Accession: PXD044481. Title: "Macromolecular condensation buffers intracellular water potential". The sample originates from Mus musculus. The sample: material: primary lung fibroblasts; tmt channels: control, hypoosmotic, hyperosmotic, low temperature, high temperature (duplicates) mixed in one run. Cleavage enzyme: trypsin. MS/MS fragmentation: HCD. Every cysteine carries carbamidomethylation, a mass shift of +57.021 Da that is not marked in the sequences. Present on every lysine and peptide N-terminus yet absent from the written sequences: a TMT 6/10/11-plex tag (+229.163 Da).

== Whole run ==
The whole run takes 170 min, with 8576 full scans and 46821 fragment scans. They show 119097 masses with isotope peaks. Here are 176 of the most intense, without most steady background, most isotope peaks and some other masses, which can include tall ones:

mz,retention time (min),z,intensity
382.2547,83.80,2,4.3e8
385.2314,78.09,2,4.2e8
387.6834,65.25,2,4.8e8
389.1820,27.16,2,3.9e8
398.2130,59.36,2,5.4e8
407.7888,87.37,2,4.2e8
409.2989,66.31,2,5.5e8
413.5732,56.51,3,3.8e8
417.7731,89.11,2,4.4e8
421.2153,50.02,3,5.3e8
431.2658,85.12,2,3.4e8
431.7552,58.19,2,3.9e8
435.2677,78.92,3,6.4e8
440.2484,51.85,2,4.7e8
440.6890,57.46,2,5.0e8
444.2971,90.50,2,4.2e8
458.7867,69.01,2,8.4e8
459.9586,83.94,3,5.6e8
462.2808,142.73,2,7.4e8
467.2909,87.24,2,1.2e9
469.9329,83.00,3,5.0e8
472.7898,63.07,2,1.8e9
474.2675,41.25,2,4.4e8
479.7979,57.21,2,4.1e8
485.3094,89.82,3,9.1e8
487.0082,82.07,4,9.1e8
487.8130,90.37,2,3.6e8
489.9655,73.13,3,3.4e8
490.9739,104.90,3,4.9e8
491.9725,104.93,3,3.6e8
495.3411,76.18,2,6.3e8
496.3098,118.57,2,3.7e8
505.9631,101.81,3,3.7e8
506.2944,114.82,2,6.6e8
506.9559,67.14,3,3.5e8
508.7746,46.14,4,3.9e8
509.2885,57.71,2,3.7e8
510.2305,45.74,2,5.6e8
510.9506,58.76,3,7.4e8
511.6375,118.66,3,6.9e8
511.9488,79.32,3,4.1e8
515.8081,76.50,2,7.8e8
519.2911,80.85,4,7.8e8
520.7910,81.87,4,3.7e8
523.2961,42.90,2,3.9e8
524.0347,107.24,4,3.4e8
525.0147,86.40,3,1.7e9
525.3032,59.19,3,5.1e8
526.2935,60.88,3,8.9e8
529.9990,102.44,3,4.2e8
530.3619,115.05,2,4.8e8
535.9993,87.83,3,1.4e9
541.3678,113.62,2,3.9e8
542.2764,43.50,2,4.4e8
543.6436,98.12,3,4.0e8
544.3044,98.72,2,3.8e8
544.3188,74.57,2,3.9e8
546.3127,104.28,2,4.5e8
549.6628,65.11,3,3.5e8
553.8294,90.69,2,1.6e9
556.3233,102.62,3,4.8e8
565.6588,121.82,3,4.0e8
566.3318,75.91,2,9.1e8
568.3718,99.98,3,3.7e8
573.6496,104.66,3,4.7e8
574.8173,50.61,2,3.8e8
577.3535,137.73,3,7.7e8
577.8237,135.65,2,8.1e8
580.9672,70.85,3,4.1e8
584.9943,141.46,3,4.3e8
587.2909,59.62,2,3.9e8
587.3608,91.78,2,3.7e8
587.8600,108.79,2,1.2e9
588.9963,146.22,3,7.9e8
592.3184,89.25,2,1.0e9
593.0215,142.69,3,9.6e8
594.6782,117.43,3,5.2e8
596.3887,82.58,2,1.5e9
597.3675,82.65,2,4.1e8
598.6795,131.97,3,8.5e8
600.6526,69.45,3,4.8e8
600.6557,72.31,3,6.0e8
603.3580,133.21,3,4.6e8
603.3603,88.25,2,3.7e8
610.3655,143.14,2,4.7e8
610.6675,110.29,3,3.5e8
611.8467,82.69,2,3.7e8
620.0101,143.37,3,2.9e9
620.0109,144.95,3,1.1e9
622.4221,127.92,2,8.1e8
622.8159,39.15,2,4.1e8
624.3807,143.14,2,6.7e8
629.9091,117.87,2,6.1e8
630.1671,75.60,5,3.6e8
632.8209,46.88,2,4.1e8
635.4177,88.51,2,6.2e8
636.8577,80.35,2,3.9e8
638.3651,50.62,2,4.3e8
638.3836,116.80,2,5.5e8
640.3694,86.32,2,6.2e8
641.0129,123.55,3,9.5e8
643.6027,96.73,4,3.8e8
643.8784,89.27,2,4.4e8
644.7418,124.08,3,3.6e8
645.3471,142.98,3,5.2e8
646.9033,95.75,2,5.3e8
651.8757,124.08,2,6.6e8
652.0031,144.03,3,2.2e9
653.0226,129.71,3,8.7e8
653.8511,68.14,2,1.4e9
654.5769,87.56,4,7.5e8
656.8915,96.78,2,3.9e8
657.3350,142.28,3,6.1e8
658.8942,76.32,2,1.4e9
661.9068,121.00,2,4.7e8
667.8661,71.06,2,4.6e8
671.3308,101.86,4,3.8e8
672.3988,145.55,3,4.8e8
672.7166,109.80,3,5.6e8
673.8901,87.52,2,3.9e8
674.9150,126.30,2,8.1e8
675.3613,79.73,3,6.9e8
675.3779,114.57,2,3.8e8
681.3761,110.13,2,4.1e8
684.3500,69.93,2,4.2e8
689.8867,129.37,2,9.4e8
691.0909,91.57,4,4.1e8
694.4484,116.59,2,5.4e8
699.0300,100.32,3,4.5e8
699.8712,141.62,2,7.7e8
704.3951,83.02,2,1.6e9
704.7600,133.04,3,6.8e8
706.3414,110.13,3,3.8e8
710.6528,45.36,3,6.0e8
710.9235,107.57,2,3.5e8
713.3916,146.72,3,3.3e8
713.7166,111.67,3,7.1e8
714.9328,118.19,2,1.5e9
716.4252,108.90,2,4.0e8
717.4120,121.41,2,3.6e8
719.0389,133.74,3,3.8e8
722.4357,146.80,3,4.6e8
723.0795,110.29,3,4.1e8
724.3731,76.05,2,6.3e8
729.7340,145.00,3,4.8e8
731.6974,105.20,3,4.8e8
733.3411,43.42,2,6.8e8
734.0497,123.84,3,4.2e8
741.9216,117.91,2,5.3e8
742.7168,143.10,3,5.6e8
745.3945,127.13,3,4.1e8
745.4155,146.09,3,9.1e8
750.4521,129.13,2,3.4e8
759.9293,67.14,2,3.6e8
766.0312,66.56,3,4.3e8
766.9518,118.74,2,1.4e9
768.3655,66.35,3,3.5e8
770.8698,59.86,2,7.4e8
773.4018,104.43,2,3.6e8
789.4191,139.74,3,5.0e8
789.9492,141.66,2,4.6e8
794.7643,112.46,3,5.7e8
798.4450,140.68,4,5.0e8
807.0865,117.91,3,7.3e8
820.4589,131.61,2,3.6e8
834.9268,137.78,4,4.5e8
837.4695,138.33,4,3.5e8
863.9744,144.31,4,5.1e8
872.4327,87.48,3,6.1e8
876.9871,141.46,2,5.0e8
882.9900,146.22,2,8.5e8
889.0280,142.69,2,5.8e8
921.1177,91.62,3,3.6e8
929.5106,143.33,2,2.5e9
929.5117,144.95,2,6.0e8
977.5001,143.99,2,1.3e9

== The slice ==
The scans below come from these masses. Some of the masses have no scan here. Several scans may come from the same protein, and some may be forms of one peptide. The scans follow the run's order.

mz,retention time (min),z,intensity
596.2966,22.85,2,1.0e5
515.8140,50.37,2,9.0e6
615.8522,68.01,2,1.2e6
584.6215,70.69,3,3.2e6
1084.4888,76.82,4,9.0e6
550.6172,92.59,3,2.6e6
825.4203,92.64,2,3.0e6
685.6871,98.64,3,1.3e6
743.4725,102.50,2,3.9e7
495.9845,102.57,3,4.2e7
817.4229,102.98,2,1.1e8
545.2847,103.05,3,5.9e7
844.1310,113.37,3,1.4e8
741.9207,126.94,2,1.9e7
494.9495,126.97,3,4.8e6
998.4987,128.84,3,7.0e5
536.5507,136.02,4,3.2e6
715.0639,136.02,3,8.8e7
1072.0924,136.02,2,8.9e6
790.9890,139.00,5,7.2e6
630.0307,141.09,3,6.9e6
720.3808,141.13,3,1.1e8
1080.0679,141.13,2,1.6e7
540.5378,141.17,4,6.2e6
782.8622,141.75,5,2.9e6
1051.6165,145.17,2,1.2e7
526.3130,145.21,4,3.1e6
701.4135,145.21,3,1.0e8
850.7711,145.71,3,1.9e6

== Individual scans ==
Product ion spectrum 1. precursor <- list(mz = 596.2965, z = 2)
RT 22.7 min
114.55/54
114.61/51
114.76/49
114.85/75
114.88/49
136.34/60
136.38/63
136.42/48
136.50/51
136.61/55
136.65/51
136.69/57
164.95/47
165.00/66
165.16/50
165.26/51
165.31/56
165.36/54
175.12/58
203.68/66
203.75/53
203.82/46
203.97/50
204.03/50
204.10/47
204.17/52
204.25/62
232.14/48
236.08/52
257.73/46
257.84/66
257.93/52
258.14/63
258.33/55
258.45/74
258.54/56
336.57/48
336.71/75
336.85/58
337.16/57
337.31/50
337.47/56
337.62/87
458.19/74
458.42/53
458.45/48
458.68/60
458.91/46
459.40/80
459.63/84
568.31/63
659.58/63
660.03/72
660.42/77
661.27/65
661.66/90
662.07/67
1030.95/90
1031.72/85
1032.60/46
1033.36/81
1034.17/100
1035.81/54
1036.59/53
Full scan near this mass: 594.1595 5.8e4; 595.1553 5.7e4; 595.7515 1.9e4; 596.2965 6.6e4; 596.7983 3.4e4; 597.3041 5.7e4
Ranked matches: no confident match

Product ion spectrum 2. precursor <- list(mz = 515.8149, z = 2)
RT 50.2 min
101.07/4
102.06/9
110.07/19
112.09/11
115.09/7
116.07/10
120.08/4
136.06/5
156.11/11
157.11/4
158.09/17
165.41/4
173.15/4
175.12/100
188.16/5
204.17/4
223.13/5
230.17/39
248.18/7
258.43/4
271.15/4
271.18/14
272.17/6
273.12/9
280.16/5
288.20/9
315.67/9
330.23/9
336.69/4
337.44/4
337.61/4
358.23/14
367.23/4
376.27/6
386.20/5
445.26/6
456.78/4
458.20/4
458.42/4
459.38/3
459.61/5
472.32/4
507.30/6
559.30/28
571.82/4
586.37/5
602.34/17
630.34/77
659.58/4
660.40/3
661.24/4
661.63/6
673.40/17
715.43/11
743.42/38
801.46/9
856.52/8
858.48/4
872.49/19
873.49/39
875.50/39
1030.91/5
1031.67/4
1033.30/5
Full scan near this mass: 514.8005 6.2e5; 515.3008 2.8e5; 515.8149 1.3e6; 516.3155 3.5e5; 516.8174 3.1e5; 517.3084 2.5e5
Ranked matches:
1. QSNAILR, confident, 99%
Peak labels:
y1	175.12
b4	630.34
cleaved tag	230.17
b5	743.42
b3	559.30
y1-17	158.09
y6	673.40
a4	602.34
b1	358.23
y2-17	271.18
imm. R-17	112.09
a5	715.43
a1	330.23
y2	288.20
internal-SNA	273.12
b6	856.52
b2	445.26
parent-17^2	507.30
y5	586.37
internal-SNAI	386.20
y1-18	157.11
y4	472.32
imm. Q	101.07

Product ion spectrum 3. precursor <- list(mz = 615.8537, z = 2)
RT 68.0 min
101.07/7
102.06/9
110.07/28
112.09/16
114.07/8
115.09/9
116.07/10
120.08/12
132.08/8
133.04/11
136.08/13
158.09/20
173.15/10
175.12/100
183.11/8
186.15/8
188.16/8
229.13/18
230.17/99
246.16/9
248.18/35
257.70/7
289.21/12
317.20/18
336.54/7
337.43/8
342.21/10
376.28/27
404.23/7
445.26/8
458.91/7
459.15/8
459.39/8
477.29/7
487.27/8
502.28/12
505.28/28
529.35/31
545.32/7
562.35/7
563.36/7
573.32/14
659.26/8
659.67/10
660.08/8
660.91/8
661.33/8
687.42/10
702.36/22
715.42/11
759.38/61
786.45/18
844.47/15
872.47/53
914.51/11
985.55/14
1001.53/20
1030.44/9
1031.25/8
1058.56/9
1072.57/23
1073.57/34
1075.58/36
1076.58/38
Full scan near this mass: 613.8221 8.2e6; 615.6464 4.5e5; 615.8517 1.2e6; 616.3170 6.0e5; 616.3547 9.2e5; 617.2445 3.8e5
Ranked matches:
1. SQGAEGLLAR, confident, 99%
Peak labels:
y1	175.12
cleaved tag	230.17
b6	759.38
b7	872.47
y5	529.35
b5	702.36
y1-17	158.09
y8	786.45
b1	317.20
y2-17	229.13
imm. R-17	112.09
a7	844.47
b4	573.32
b8	985.55
a1	289.21
b3	502.28
y9	914.51
y3-17	342.21
y2	246.16
imm. E	102.06
b2	445.26
imm. Q	101.07
a4	545.32

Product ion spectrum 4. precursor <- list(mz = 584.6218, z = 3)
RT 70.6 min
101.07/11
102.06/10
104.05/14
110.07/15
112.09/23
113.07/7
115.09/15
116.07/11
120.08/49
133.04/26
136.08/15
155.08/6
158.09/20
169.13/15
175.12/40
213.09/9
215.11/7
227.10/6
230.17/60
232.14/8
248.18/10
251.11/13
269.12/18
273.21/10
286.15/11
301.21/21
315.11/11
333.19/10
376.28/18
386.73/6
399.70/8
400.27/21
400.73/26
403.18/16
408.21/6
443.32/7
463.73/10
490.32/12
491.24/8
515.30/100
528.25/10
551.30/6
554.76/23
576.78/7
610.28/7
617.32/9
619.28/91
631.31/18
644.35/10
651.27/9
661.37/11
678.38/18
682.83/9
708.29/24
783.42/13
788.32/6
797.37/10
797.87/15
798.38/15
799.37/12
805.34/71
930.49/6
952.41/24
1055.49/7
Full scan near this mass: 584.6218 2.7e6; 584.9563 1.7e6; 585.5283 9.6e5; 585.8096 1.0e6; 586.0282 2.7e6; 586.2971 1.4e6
Ranked matches:
1. AVDERFPGCMQGR, confident, 99%
Peak labels:
b3	515.30
y10^2	619.28
y7	805.34
cleaved tag	230.17
imm. F	120.08
y1	175.12
imm. C(cam)	133.04
b5^2	400.73
y6	708.29
y8	952.41
y9^2	554.76
imm. R-17	112.09
b2	400.27
b1	301.21
y1-17	158.09
b9^2	631.31
y7^2	403.18
imm. M	104.05
b5-17	783.42
internal-ER	286.15
imm. Q	101.07
internal-PGC	315.11
b4	644.35
a1	273.21
imm. E	102.06
y5	651.27
y4	491.24
y2	232.14
y10-18^2	610.28
y2-17	215.11
b8^2	551.30
internal-PG	155.08
y7-17	788.32
b6-17	930.49

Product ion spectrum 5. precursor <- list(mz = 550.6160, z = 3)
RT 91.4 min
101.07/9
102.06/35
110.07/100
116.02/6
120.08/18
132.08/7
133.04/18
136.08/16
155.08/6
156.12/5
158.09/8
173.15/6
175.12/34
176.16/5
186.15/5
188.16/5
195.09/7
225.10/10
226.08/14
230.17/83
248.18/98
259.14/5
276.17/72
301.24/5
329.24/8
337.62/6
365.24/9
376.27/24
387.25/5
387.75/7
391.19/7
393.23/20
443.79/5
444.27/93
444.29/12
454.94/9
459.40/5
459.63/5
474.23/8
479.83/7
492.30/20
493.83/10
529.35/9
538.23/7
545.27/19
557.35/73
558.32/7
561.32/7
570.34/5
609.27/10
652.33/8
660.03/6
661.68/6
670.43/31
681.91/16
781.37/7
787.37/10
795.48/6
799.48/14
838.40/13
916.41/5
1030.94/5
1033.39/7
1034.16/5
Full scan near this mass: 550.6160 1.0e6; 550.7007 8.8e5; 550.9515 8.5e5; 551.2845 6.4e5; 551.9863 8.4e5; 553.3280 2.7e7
Ranked matches:
1. VDILENQAM(+15.99)DTR, confident, 99%
Peak labels:
b2	444.27
cleaved tag	230.17
b3	557.35
y2	276.17
imm. E	102.06
y1	175.12
b4	670.43
y5-64	545.27
b5	799.48
y5	609.27
y7-64	787.37
a3	529.35
imm. Q	101.07
y4-64	474.23
y1-17	158.09
b1	329.24
y3	391.19
y4	538.23
y2-17	259.14
a1	301.24
y8-64	916.41

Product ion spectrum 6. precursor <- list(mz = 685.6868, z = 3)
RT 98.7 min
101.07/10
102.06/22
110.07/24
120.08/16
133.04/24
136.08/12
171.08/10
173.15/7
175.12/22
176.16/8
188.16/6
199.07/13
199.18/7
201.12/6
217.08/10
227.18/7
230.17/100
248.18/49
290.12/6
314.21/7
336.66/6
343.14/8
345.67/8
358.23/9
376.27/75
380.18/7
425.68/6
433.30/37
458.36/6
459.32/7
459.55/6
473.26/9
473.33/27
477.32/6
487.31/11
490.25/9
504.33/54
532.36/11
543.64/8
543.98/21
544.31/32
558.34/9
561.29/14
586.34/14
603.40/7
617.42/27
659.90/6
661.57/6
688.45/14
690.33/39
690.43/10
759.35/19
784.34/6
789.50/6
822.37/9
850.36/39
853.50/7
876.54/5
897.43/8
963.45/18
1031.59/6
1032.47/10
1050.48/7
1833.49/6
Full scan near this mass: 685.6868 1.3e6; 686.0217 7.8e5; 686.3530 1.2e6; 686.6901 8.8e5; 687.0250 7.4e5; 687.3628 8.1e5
Ranked matches:
1. MEAECLSESTALQK, confident, 99%
Peak labels:
cleaved tag	230.17
y1	376.27
y2	504.33
b5	850.36
b4	690.33
y3	617.42
imm. C(cam)	133.04
imm. E	102.06
b6	963.45
y4	688.45
b3	561.29
y2-17	487.31
imm. Q	101.07
b7-18	1032.47
b2	490.25
a5	822.37
b7	1050.48
y5	789.50
y6	876.54

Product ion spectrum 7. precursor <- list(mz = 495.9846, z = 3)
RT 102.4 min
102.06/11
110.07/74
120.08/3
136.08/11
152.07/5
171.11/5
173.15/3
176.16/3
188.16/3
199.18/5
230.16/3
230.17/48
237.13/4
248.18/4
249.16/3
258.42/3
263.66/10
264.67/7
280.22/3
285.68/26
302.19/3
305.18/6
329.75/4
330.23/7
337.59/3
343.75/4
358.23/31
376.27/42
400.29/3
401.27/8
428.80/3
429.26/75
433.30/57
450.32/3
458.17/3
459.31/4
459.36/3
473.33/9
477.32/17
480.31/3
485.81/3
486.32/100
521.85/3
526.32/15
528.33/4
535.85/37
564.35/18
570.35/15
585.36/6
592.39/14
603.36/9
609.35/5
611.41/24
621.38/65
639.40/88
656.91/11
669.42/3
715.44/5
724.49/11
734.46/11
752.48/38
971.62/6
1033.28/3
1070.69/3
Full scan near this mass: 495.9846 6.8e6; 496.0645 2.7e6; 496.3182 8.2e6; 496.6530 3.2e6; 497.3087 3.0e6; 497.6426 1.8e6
Ranked matches:
1. QAPLLIGSTK, confident, 99%
Peak labels:
b4	639.40
b2	429.26
y4	621.38
cleaved tag	230.17
y1	376.27
b5	752.48
b1	358.23
a4	611.41
y3	564.35
y2	477.32
b3	526.32
a5	724.49
y5	734.46
y4-18	603.36
a2	401.27
a1	330.23
internal-IG	171.11
y2-18	459.31
y2-18^2	230.16
y4-18^2	302.19

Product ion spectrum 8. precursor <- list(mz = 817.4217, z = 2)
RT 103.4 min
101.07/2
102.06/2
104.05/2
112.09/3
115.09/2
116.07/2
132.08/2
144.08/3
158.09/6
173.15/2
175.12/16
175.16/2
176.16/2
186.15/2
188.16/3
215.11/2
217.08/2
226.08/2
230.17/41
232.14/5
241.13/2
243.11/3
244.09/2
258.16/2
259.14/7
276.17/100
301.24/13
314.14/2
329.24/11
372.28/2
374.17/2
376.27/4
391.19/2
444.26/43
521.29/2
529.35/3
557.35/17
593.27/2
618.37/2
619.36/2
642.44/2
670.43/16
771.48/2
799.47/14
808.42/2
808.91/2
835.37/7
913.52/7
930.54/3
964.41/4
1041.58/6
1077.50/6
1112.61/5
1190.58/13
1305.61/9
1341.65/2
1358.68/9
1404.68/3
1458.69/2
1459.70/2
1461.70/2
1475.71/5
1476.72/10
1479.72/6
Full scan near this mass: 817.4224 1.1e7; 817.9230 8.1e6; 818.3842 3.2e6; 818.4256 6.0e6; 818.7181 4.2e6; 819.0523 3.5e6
Against scan 5, this peptide measures about 16.00 Da lighter. Shared peaks include that scan's b1, b2, b3, b4, b5, y1, y2 and y3. Shifted by that mass: that scan's y5 to 593.27.
Ranked matches:
1. VDILENQAMDTR, confident, 99%
Peak labels:
y2	276.17
b2	444.26
cleaved tag	230.17
b3	557.35
y1	175.12
b4	670.43
b5	799.47
a1	301.24
y10	1190.58
b1	329.24
b10	1358.68
y11	1305.61
y2-17	259.14
y7	835.37
b6	913.52
y9	1077.50
b7	1041.58
y1-17	158.09
b8	1112.61
y8	964.41
a3	529.35
internal-NQ	243.11
imm. R-17	112.09
y3-17	374.17
internal-EN-18	226.08
y2-18	258.16
y3	391.19
y5	593.27
a5	771.48
internal-NQA	314.14
a4	642.44
imm. Q	101.07
parent-17^2	808.91
internal-EN	244.09
imm. E	102.06
imm. M	104.05
internal-DT	217.08
b10-17	1341.65
internal-NQ-28	215.11
parent-18^2	808.42

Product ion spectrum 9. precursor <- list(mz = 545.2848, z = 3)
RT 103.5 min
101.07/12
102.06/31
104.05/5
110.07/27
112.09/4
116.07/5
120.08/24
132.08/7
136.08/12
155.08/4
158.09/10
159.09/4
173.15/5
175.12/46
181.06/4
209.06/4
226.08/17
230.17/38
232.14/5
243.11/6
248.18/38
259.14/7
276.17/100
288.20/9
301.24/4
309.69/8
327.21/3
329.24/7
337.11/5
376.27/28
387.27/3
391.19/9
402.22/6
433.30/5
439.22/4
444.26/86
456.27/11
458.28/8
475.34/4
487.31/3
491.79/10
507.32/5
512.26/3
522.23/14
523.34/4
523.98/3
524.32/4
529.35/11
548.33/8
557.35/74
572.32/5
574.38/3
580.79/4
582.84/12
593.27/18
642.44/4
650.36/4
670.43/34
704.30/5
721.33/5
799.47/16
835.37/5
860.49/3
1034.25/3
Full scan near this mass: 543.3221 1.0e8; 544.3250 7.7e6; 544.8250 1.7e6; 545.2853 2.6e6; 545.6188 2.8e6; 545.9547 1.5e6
Same neutral mass as scan 8, at another charge and at about the same time. The peaks in common include scan 8's b3, b4, b5, y1, y2, y3, y5 and y7.
Ranked matches:
1. VDILENQAMDTR, confident, 99%
Peak labels:
y2	276.17
b2	444.26
b3	557.35
y1	175.12
cleaved tag	230.17
b4	670.43
imm. E	102.06
y5	593.27
b5	799.47
y4	522.23
imm. Q	101.07
a3	529.35
y1-17	158.09
y3	391.19
y2-17	259.14
b1	329.24
internal-NQ	243.11
y7	835.37
y6-17	704.30
imm. M	104.05
y6	721.33
a4	642.44
imm. R-17	112.09
a1	301.24

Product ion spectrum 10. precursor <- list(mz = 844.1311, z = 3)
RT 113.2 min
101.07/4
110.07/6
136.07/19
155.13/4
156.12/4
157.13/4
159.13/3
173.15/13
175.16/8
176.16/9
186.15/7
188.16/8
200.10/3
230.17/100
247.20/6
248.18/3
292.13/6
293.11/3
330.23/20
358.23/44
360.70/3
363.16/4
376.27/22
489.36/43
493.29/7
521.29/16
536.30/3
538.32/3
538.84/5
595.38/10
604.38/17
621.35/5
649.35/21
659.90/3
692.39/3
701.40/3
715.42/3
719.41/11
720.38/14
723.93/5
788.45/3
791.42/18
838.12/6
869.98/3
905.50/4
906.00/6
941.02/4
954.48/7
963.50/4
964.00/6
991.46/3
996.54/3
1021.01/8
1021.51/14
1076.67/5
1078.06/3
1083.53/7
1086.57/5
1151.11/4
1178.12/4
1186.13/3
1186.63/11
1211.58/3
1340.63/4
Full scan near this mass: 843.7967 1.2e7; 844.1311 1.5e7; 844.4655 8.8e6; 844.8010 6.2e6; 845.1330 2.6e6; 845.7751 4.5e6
Ranked matches: not identified

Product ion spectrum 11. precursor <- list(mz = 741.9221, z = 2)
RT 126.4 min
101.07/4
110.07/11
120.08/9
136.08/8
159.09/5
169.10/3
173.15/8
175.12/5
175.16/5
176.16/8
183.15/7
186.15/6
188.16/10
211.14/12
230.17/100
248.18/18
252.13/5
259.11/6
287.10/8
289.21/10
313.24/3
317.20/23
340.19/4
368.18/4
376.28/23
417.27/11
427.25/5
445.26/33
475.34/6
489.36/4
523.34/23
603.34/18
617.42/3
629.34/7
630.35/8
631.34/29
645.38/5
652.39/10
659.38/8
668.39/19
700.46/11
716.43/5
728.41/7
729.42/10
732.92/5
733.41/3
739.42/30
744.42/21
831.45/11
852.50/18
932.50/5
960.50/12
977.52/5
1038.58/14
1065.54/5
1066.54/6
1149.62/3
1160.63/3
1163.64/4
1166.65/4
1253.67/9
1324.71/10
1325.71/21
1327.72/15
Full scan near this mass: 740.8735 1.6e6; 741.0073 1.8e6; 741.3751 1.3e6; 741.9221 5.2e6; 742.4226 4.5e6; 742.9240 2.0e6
Ranked matches:
1. SQWLSEKF, confident, 99%
Peak labels:
cleaved tag	230.17
b2	445.26
y4	739.42
b3	631.34
b1	317.20
y2	523.34
b4	744.42
y5	852.50
a3	603.34
y6	1038.58
b6	960.50
a2	417.27
b5	831.45
y3	652.39
a1	289.21
imm. F	120.08
b7^2	659.38
a4	716.43
parent-18^2	732.92
imm. W	159.09
a6	932.50
b2-18	427.25
y7	1166.65
imm. Q	101.07
parent-17^2	733.41
y7-17	1149.62

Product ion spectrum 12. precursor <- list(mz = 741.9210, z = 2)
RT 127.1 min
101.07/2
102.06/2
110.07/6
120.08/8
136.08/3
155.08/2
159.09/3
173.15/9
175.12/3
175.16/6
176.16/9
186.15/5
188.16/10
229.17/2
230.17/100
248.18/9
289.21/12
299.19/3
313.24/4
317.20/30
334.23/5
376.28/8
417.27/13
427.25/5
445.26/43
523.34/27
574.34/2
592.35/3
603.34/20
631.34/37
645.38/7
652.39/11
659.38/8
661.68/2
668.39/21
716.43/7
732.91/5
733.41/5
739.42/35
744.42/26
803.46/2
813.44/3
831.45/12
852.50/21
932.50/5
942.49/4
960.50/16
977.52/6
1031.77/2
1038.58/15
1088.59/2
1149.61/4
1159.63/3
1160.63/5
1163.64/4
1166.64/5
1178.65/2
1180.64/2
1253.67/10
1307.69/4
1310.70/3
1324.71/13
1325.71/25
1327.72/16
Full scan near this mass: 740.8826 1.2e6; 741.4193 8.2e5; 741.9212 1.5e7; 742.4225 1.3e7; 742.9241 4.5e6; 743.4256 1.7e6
Same precursor as scan 11. Recurring here: scan 11's b6, b7^2, y2, y3, y4, y5, y6 and y7.
Ranked matches:
1. SQWLSEKF, confident, 99%
Peak labels:
cleaved tag	230.17
b2	445.26
b3	631.34
y4	739.42
b1	317.20
y2	523.34
b4	744.42
y5	852.50
a3	603.34
b6	960.50
y6	1038.58
a2	417.27
b5	831.45
a1	289.21
y3	652.39
b7^2	659.38
imm. F	120.08
a4	716.43
b2-18	427.25
parent-18^2	732.91
parent-17^2	733.41
y7	1166.64
a6	932.50
y7-17	1149.61
b6-18	942.49
b5-18	813.44
imm. W	159.09
internal-SEK	574.34
imm. E	102.06
a5	803.46
imm. Q	101.07

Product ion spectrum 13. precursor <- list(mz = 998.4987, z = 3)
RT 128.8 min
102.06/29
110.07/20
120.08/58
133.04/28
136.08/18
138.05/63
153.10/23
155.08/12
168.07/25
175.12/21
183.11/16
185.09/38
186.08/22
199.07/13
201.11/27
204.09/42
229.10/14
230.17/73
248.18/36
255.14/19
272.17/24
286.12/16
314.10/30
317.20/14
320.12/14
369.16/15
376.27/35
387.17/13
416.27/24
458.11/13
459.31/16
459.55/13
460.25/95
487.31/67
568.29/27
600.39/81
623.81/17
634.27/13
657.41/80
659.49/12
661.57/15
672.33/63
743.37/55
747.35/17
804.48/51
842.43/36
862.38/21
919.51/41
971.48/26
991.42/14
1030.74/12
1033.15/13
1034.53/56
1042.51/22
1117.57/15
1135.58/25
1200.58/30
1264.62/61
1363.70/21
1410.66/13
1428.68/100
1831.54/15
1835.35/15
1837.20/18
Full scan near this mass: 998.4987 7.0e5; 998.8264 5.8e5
Ranked matches:
1. SVALGFDDTEVTTPMGTAEVAPDTSPR, probable, 90%
Peak labels:
y14	1428.68
y4	460.25
b4	600.39
b5	657.41
cleaved tag	230.17
b3	487.31
y6	672.33
b10	1264.62
imm. F	120.08
b8	1034.53
y7	743.37
b6	804.48
b7	919.51
internal-SP	185.09
y8	842.43
y12	1200.58
imm. E	102.06
internal-PM-28	201.11
y9	971.48
b9	1135.58
y2	272.17
b2	416.27
y10	1042.51
b11	1363.70
y1	175.12
y2-17	255.14
a3	459.31
internal-PMG	286.12
b9-18	1117.57
internal-GFD	320.12
internal-PM	229.10
b1	317.20
y14-18	1410.66
internal-TPMG	387.17

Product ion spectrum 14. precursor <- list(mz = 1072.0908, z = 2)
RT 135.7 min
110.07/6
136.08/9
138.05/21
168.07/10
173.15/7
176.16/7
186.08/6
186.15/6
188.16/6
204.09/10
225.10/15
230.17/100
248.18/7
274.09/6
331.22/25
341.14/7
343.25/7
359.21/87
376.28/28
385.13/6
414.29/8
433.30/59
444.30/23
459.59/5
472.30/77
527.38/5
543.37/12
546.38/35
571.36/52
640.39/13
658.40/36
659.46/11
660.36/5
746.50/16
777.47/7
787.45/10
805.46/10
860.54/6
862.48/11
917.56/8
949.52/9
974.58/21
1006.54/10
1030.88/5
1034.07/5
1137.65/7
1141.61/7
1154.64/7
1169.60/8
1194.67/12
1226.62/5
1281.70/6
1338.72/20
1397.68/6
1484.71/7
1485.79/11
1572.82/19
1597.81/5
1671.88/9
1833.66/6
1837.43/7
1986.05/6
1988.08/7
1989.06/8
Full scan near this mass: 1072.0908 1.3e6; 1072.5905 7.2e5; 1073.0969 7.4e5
Ranked matches:
1. EIVSFGSGYGGNSLLGK, confident, 99%
Peak labels:
cleaved tag	230.17
b1	359.21
b2	472.30
y2	433.30
b3	571.36
b4	658.40
y3	546.38
y1	376.28
a1	331.22
a2	444.30
y8	974.58
y12	1338.72
y14	1572.82
y5	746.50
b4-18	640.39
a3	543.37
y10	1194.67
b6	862.48
y13	1485.79
y4	659.46
b5	805.46
b5-18	787.45
b8	1006.54
b7	949.52
y15	1671.88
imm. Y	136.08
b9	1169.60
y7	917.56
a5	777.47
b13	1484.71
y9	1137.65
a9	1141.61
y11	1281.70
y6	860.54
b12	1397.68
b10	1226.62
b14	1597.81

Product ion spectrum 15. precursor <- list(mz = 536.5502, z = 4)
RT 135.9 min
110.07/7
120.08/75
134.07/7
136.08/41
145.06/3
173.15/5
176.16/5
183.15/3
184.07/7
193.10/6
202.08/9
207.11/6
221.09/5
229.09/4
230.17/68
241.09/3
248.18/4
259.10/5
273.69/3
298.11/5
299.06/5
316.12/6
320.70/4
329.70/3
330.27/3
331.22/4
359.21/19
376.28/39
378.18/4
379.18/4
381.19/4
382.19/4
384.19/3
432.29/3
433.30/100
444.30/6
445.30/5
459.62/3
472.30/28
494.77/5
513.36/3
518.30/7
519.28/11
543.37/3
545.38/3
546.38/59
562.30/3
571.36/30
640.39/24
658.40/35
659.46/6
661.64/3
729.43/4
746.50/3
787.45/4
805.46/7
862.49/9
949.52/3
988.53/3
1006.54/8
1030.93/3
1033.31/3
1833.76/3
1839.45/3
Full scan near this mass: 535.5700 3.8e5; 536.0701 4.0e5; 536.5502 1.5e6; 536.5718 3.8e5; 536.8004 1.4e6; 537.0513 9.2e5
Same neutral mass as scan 14, in a different charge state and at about the same time. Shared peaks include that scan's b6, b7, b8, y1, y2, y3, y4 and y5.
Ranked matches:
1. EIVSFGSGYGGNSLLGK, confident, 99%
Peak labels:
y2	433.30
imm. F	120.08
cleaved tag	230.17
y3	546.38
imm. Y	136.08
y1	376.28
b4	658.40
b3	571.36
b2	472.30
b4-18	640.39
b1	359.21
internal-NS	202.08
b6	862.49
b8	1006.54
b5	805.46
internal-NS-18	184.07
a2	444.30
internal-GGNS	316.12
internal-GY-28	193.10
y4	659.46
internal-GNS	259.10
internal-GY	221.09
b5-18	787.45
a1	331.22
internal-GGN	229.09
b8-18	988.53
b7	949.52
internal-GS	145.06
internal-GNS-18	241.09
y3^2	273.69
a3	543.37
y5	746.50

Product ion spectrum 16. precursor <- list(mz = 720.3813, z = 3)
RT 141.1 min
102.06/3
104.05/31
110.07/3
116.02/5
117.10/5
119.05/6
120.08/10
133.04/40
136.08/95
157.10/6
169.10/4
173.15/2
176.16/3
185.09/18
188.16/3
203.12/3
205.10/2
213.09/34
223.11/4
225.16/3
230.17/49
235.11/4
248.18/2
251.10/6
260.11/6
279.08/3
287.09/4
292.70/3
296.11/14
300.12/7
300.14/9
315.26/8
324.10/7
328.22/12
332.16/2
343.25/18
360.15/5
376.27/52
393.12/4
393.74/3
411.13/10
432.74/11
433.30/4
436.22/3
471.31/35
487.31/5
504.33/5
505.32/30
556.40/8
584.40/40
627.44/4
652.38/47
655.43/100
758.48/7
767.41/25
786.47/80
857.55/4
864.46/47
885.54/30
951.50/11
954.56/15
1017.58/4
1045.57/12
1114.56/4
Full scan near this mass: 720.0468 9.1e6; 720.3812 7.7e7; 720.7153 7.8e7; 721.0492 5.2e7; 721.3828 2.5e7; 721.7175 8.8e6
Ranked matches:
1. IQLAMVCYSPDFEK, confident, 99%
Peak labels:
b4	655.43
imm. Y	136.08
b5	786.47
y1	376.27
cleaved tag	230.17
y5	864.46
y3	652.38
b3	584.40
imm. C(cam)	133.04
b2	471.31
internal-PD	213.09
imm. M	104.05
y2	505.32
b6	885.54
y4	767.41
internal-SP	185.09
b1	343.25
internal-CY-28	296.11
b7	1045.57
y6	951.50
y5^2	432.74
internal-CYS	411.13
imm. F	120.08
a1	315.26
a3	556.40
internal-SPD	300.12
a5	758.48
internal-CY	324.10
internal-SP-28	157.10
internal-VC	260.11
internal-YS	251.10
internal-PDF	360.15
y2-18	487.31
a4	627.44
a7	1017.58
internal-YS-28	223.11
a6	857.55
internal-CYS-18	393.12
y7	1114.56
imm. E	102.06

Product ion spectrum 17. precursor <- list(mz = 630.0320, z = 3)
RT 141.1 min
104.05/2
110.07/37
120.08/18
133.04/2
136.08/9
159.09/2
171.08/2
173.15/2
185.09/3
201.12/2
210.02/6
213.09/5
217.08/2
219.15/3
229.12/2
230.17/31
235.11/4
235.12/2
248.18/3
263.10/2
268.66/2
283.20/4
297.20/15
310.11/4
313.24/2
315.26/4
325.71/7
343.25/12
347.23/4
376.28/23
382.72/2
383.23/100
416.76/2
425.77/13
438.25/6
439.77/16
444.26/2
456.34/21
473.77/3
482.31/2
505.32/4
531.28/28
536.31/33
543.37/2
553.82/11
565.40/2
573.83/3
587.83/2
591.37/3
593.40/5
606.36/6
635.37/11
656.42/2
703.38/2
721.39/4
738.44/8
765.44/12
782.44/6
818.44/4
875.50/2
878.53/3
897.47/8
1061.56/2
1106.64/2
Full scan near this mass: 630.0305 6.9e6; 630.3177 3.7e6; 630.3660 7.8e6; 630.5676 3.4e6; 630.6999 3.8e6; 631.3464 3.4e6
Ranked matches:
1. ILHGDLIDFVCK, confident, 99%
Peak labels:
b5^2	383.23
imm. H	110.07
y2	536.31
cleaved tag	230.17
y1	376.28
b2	456.34
imm. F	120.08
b6^2	439.77
b3^2	297.20
b1	343.25
b5	765.44
b8^2	553.82
y3	635.37
y5	897.47
b4^2	325.71
y4	782.44
b3	593.40
a1	315.26
internal-HGD	310.11
internal-DF-28	235.11
b6	878.53
internal-DL	229.12
internal-DF	263.10
internal-DL-28	201.12
b8	1106.64
imm. C(cam)	133.04
a3	565.40
y2^2	268.66

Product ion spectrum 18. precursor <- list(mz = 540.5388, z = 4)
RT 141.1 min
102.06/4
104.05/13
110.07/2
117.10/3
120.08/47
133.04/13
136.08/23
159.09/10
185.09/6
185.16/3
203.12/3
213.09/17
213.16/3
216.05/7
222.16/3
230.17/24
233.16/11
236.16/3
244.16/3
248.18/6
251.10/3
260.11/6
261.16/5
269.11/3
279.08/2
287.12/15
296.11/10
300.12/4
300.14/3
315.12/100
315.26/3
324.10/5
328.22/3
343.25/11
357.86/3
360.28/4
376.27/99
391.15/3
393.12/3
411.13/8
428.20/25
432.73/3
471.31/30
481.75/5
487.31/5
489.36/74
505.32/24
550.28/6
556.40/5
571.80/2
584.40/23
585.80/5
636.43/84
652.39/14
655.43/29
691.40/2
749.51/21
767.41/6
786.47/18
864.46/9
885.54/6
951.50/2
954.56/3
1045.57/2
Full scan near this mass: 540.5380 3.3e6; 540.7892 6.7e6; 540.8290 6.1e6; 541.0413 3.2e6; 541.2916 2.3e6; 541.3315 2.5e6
Same neutral mass as scan 16, at another charge and at about the same time. Recurring here: that scan's b7, y1, y2, y3, y4, y5, y5^2 and y6.
Ranked matches:
1. IQLAMVCYSPDFEK, confident, 99%
Peak labels:
y1	376.27
imm. F	120.08
b2	471.31
b4	655.43
cleaved tag	230.17
y2	505.32
imm. Y	136.08
b3	584.40
b5	786.47
internal-PD	213.09
y3	652.39
imm. C(cam)	133.04
imm. M	104.05
b1	343.25
internal-CY-28	296.11
y5	864.46
internal-CYS	411.13
y4	767.41
b6	885.54
internal-VC	260.11
internal-SP	185.09
internal-CY	324.10
y2-18	487.31
a3	556.40
internal-SPD	300.12
imm. E	102.06
a1	315.26
internal-YS	251.10
internal-CYS-18	393.12
y2-18^2	244.16
internal-MVC	391.15
y5^2	432.73
y6	951.50
b7	1045.57

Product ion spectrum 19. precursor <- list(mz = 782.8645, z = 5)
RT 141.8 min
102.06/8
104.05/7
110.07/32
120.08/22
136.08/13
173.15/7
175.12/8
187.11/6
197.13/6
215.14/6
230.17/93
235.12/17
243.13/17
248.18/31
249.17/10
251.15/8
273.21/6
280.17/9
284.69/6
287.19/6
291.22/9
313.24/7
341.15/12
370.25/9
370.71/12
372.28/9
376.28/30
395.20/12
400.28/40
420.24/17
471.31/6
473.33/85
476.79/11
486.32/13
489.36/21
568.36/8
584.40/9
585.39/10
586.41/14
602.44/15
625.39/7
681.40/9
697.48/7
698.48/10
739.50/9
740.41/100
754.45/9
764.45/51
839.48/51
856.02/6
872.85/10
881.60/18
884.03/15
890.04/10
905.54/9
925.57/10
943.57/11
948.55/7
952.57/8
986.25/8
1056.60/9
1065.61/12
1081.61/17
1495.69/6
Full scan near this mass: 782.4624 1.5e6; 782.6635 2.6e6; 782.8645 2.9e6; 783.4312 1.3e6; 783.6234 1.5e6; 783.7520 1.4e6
Ranked matches:
1. GLPAGDVLELVQKPHEGPGEMGKPVVIPK picked at isotope +2, confident, 99%
Peak labels:
b6	740.41
cleaved tag	230.17
y2	473.33
b7	839.48
b2	400.28
imm. H	110.07
y1	376.28
y6	881.60
internal-PH	235.12
internal-LE	243.13
b9	1081.61
y13^2	884.03
y3	586.41
internal-QK	486.32
y16^2	1065.61
internal-PAGD	341.15
internal-VQK	585.39
internal-LVQK	698.48
b13^2	890.04
a2	372.28
y16-18^2	1056.60
y19^3	905.54
b4	568.36
b8	952.57
imm. E	102.06
y21^3	986.25
imm. M	104.05
b5	625.39
y14^2	948.55
b1	287.19
internal-LE-28	215.14
internal-PV	197.13

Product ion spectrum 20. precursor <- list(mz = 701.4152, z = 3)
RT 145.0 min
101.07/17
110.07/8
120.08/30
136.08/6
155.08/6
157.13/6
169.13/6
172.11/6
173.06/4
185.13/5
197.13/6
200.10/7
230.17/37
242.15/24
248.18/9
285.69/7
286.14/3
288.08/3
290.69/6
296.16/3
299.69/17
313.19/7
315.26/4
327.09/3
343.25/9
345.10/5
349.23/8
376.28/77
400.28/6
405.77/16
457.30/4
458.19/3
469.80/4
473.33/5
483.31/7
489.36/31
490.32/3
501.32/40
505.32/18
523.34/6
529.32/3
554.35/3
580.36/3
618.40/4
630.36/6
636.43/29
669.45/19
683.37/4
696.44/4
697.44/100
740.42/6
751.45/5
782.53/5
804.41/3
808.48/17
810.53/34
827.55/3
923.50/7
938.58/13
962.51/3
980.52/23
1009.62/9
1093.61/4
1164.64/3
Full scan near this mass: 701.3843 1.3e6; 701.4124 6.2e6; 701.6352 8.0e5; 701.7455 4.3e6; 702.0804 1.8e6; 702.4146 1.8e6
Ranked matches:
1. LGTPVLQALGDGDFIK, confident, 99%
Peak labels:
b5	697.44
y1	376.28
b3	501.32
cleaved tag	230.17
b6	810.53
y2	489.36
imm. F	120.08
y3	636.43
internal-LQ	242.15
y7	980.52
a5	669.45
y5	808.48
imm. Q	101.07
b7	938.58
b1	343.25
b8	1009.62
b3-18	483.31
internal-LQA	313.19
y6	923.50
internal-QA	200.10
internal-AL-28	157.13
b2	400.28
internal-PV-28	169.13
internal-PV	197.13
internal-QA-28	172.11
a6	782.53
internal-GDGD	345.10
a3	473.33
y4	751.45
internal-AL	185.13
a1	315.26
internal-GD	173.06
y8	1093.61
y9	1164.64
y7-18	962.51
internal-DGD	288.08
internal-LGD	286.14
b4-18	580.36

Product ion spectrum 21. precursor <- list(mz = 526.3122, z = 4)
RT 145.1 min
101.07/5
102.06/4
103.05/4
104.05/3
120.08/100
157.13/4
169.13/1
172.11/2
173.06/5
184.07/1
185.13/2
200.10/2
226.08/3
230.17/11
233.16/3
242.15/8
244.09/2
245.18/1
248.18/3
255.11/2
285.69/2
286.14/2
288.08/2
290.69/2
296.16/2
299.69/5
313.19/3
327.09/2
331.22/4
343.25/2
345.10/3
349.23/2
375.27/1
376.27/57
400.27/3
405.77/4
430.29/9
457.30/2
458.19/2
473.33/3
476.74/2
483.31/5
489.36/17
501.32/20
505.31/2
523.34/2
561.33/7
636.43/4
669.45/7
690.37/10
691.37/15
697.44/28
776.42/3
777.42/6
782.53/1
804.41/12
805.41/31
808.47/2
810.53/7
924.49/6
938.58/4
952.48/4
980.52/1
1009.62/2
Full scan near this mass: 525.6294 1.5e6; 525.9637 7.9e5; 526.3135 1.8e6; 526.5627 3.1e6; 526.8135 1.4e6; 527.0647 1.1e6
The same neutral mass as scan 20, in a different charge state and at about the same time. Shared peaks include scan 20's b6, b7, b8, y1, y2, y3, y5 and y7.
Ranked matches:
1. LGTPVLQALGDGDFIK, confident, 99%
Peak labels:
imm. F	120.08
y1	376.27
b5	697.44
b3	501.32
y2	489.36
cleaved tag	230.17
internal-LQ	242.15
b6	810.53
a5	669.45
b3-18	483.31
internal-GD	173.06
imm. Q	101.07
y3	636.43
b7	938.58
internal-AL-28	157.13
internal-GDGD	345.10
internal-LQA	313.19
a3	473.33
b2	400.27
internal-QA	200.10
b8	1009.62
b1	343.25
internal-AL	185.13
internal-QA-28	172.11
y5	808.47
internal-DGD	288.08
internal-LGD	286.14
y7	980.52
y2^2	245.18
a6	782.53

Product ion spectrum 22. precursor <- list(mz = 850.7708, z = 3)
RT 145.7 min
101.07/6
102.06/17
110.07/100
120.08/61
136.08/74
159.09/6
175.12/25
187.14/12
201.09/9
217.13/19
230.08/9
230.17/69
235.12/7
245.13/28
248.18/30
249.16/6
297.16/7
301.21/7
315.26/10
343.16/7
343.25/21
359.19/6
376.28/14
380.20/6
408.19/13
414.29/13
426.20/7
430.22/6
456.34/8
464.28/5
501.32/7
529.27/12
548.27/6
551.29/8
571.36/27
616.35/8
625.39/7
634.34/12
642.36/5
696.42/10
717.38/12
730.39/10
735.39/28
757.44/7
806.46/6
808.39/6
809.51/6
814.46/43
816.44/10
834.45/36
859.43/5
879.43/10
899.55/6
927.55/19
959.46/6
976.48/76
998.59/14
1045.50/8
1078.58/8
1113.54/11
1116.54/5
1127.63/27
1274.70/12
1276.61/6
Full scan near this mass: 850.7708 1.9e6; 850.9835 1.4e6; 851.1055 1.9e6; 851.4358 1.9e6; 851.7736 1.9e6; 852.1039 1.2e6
Ranked matches:
1. LIDWGLAEFYHPAQEYNVR, confident, 99%
Peak labels:
imm. H	110.07
y8	976.48
imm. Y	136.08
cleaved tag	230.17
imm. F	120.08
b5	814.46
b3	571.36
b8	1127.63
y1	175.12
b1	343.25
b6	927.55
imm. E	102.06
b7	998.59
b9	1274.70
y9	1113.54
y7	879.43
a1	315.26
internal-AE	201.09
y4	551.29
b2	456.34
internal-PAQE	426.20
internal-HP	235.12
internal-PAQ	297.16
b4	757.44
y6	808.39
imm. W	159.09
y10	1276.61
y9-18^2	548.27
imm. Q	101.07
a6	899.55
y8-17	959.46

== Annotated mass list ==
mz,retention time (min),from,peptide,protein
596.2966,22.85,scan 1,not assigned,-
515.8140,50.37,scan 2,QSNAILR,Gstm2 (or a close relative)
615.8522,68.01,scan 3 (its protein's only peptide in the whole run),SQGAEGLLAR,Nyap1 (rests on one peptide)
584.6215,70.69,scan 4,AVDERFPGCMQGR,Pck2
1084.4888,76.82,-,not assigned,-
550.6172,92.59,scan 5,VDILENQAM(+15.99)DTR,Gstm2
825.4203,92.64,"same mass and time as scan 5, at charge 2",VDILENQAM(+15.99)DTR,Gstm2
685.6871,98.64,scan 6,MEAECLSESTALQK,Fasn
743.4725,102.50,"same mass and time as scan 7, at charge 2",QAPLLIGSTK,Fasn
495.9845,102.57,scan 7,QAPLLIGSTK,Fasn
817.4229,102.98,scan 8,VDILENQAMDTR,Gstm2
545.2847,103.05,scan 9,VDILENQAMDTR,Gstm2
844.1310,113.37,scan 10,not assigned,-
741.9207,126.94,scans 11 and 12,SQWLSEKF,Gstm2 (or a close relative)
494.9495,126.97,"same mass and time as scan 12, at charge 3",SQWLSEKF,Gstm2 (or a close relative)
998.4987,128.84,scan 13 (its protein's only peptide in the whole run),SVALGFDDTEVTTPMGTAEVAPDTSPR,Adcy6 (rests on one peptide)
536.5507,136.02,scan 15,EIVSFGSGYGGNSLLGK,Pck2
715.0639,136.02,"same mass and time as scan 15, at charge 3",EIVSFGSGYGGNSLLGK,Pck2
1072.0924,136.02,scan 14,EIVSFGSGYGGNSLLGK,Pck2
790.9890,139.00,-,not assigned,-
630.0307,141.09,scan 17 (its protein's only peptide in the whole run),ILHGDLIDFVCK,F13b (rests on one peptide)
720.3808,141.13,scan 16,IQLAMVCYSPDFEK,Gstm2
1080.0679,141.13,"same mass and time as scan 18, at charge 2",IQLAMVCYSPDFEK,Gstm2
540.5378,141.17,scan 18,IQLAMVCYSPDFEK,Gstm2
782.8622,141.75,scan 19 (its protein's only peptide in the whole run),GLPAGDVLELVQKPHEGPGEMGKPVVIPK picked at isotope +2,Galnt1 (rests on one peptide)
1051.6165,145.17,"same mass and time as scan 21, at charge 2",LGTPVLQALGDGDFIK,Pck2
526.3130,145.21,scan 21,LGTPVLQALGDGDFIK,Pck2
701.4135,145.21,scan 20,LGTPVLQALGDGDFIK,Pck2
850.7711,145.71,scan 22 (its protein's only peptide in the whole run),LIDWGLAEFYHPAQEYNVR,Csnk2a2 (rests on one peptide)

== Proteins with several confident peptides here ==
- Scans 2, 5, 8, 9, 11, 12, 16 and 18: 4 peptides of Glutathione S-transferase Mu 2 (Gstm2, P15626). These scans cover residues 44-51, 72-78 and 97-122 of its 218 residues. 2 of the peptides could also come from a close relative.
- Scans 4, 14, 15, 20 and 21: 3 peptides of Phosphoenolpyruvate carboxykinase [GTP], mitochondrial (Pck2, Q8BH04). These scans cover residues 143-155, 194-209 and 245-261 of its 640 residues.
- Scans 6 and 7: 2 peptides of Fatty acid synthase (Fasn, P19096). These scans cover residues 317-326 and 1124-1137 of its 2504 residues.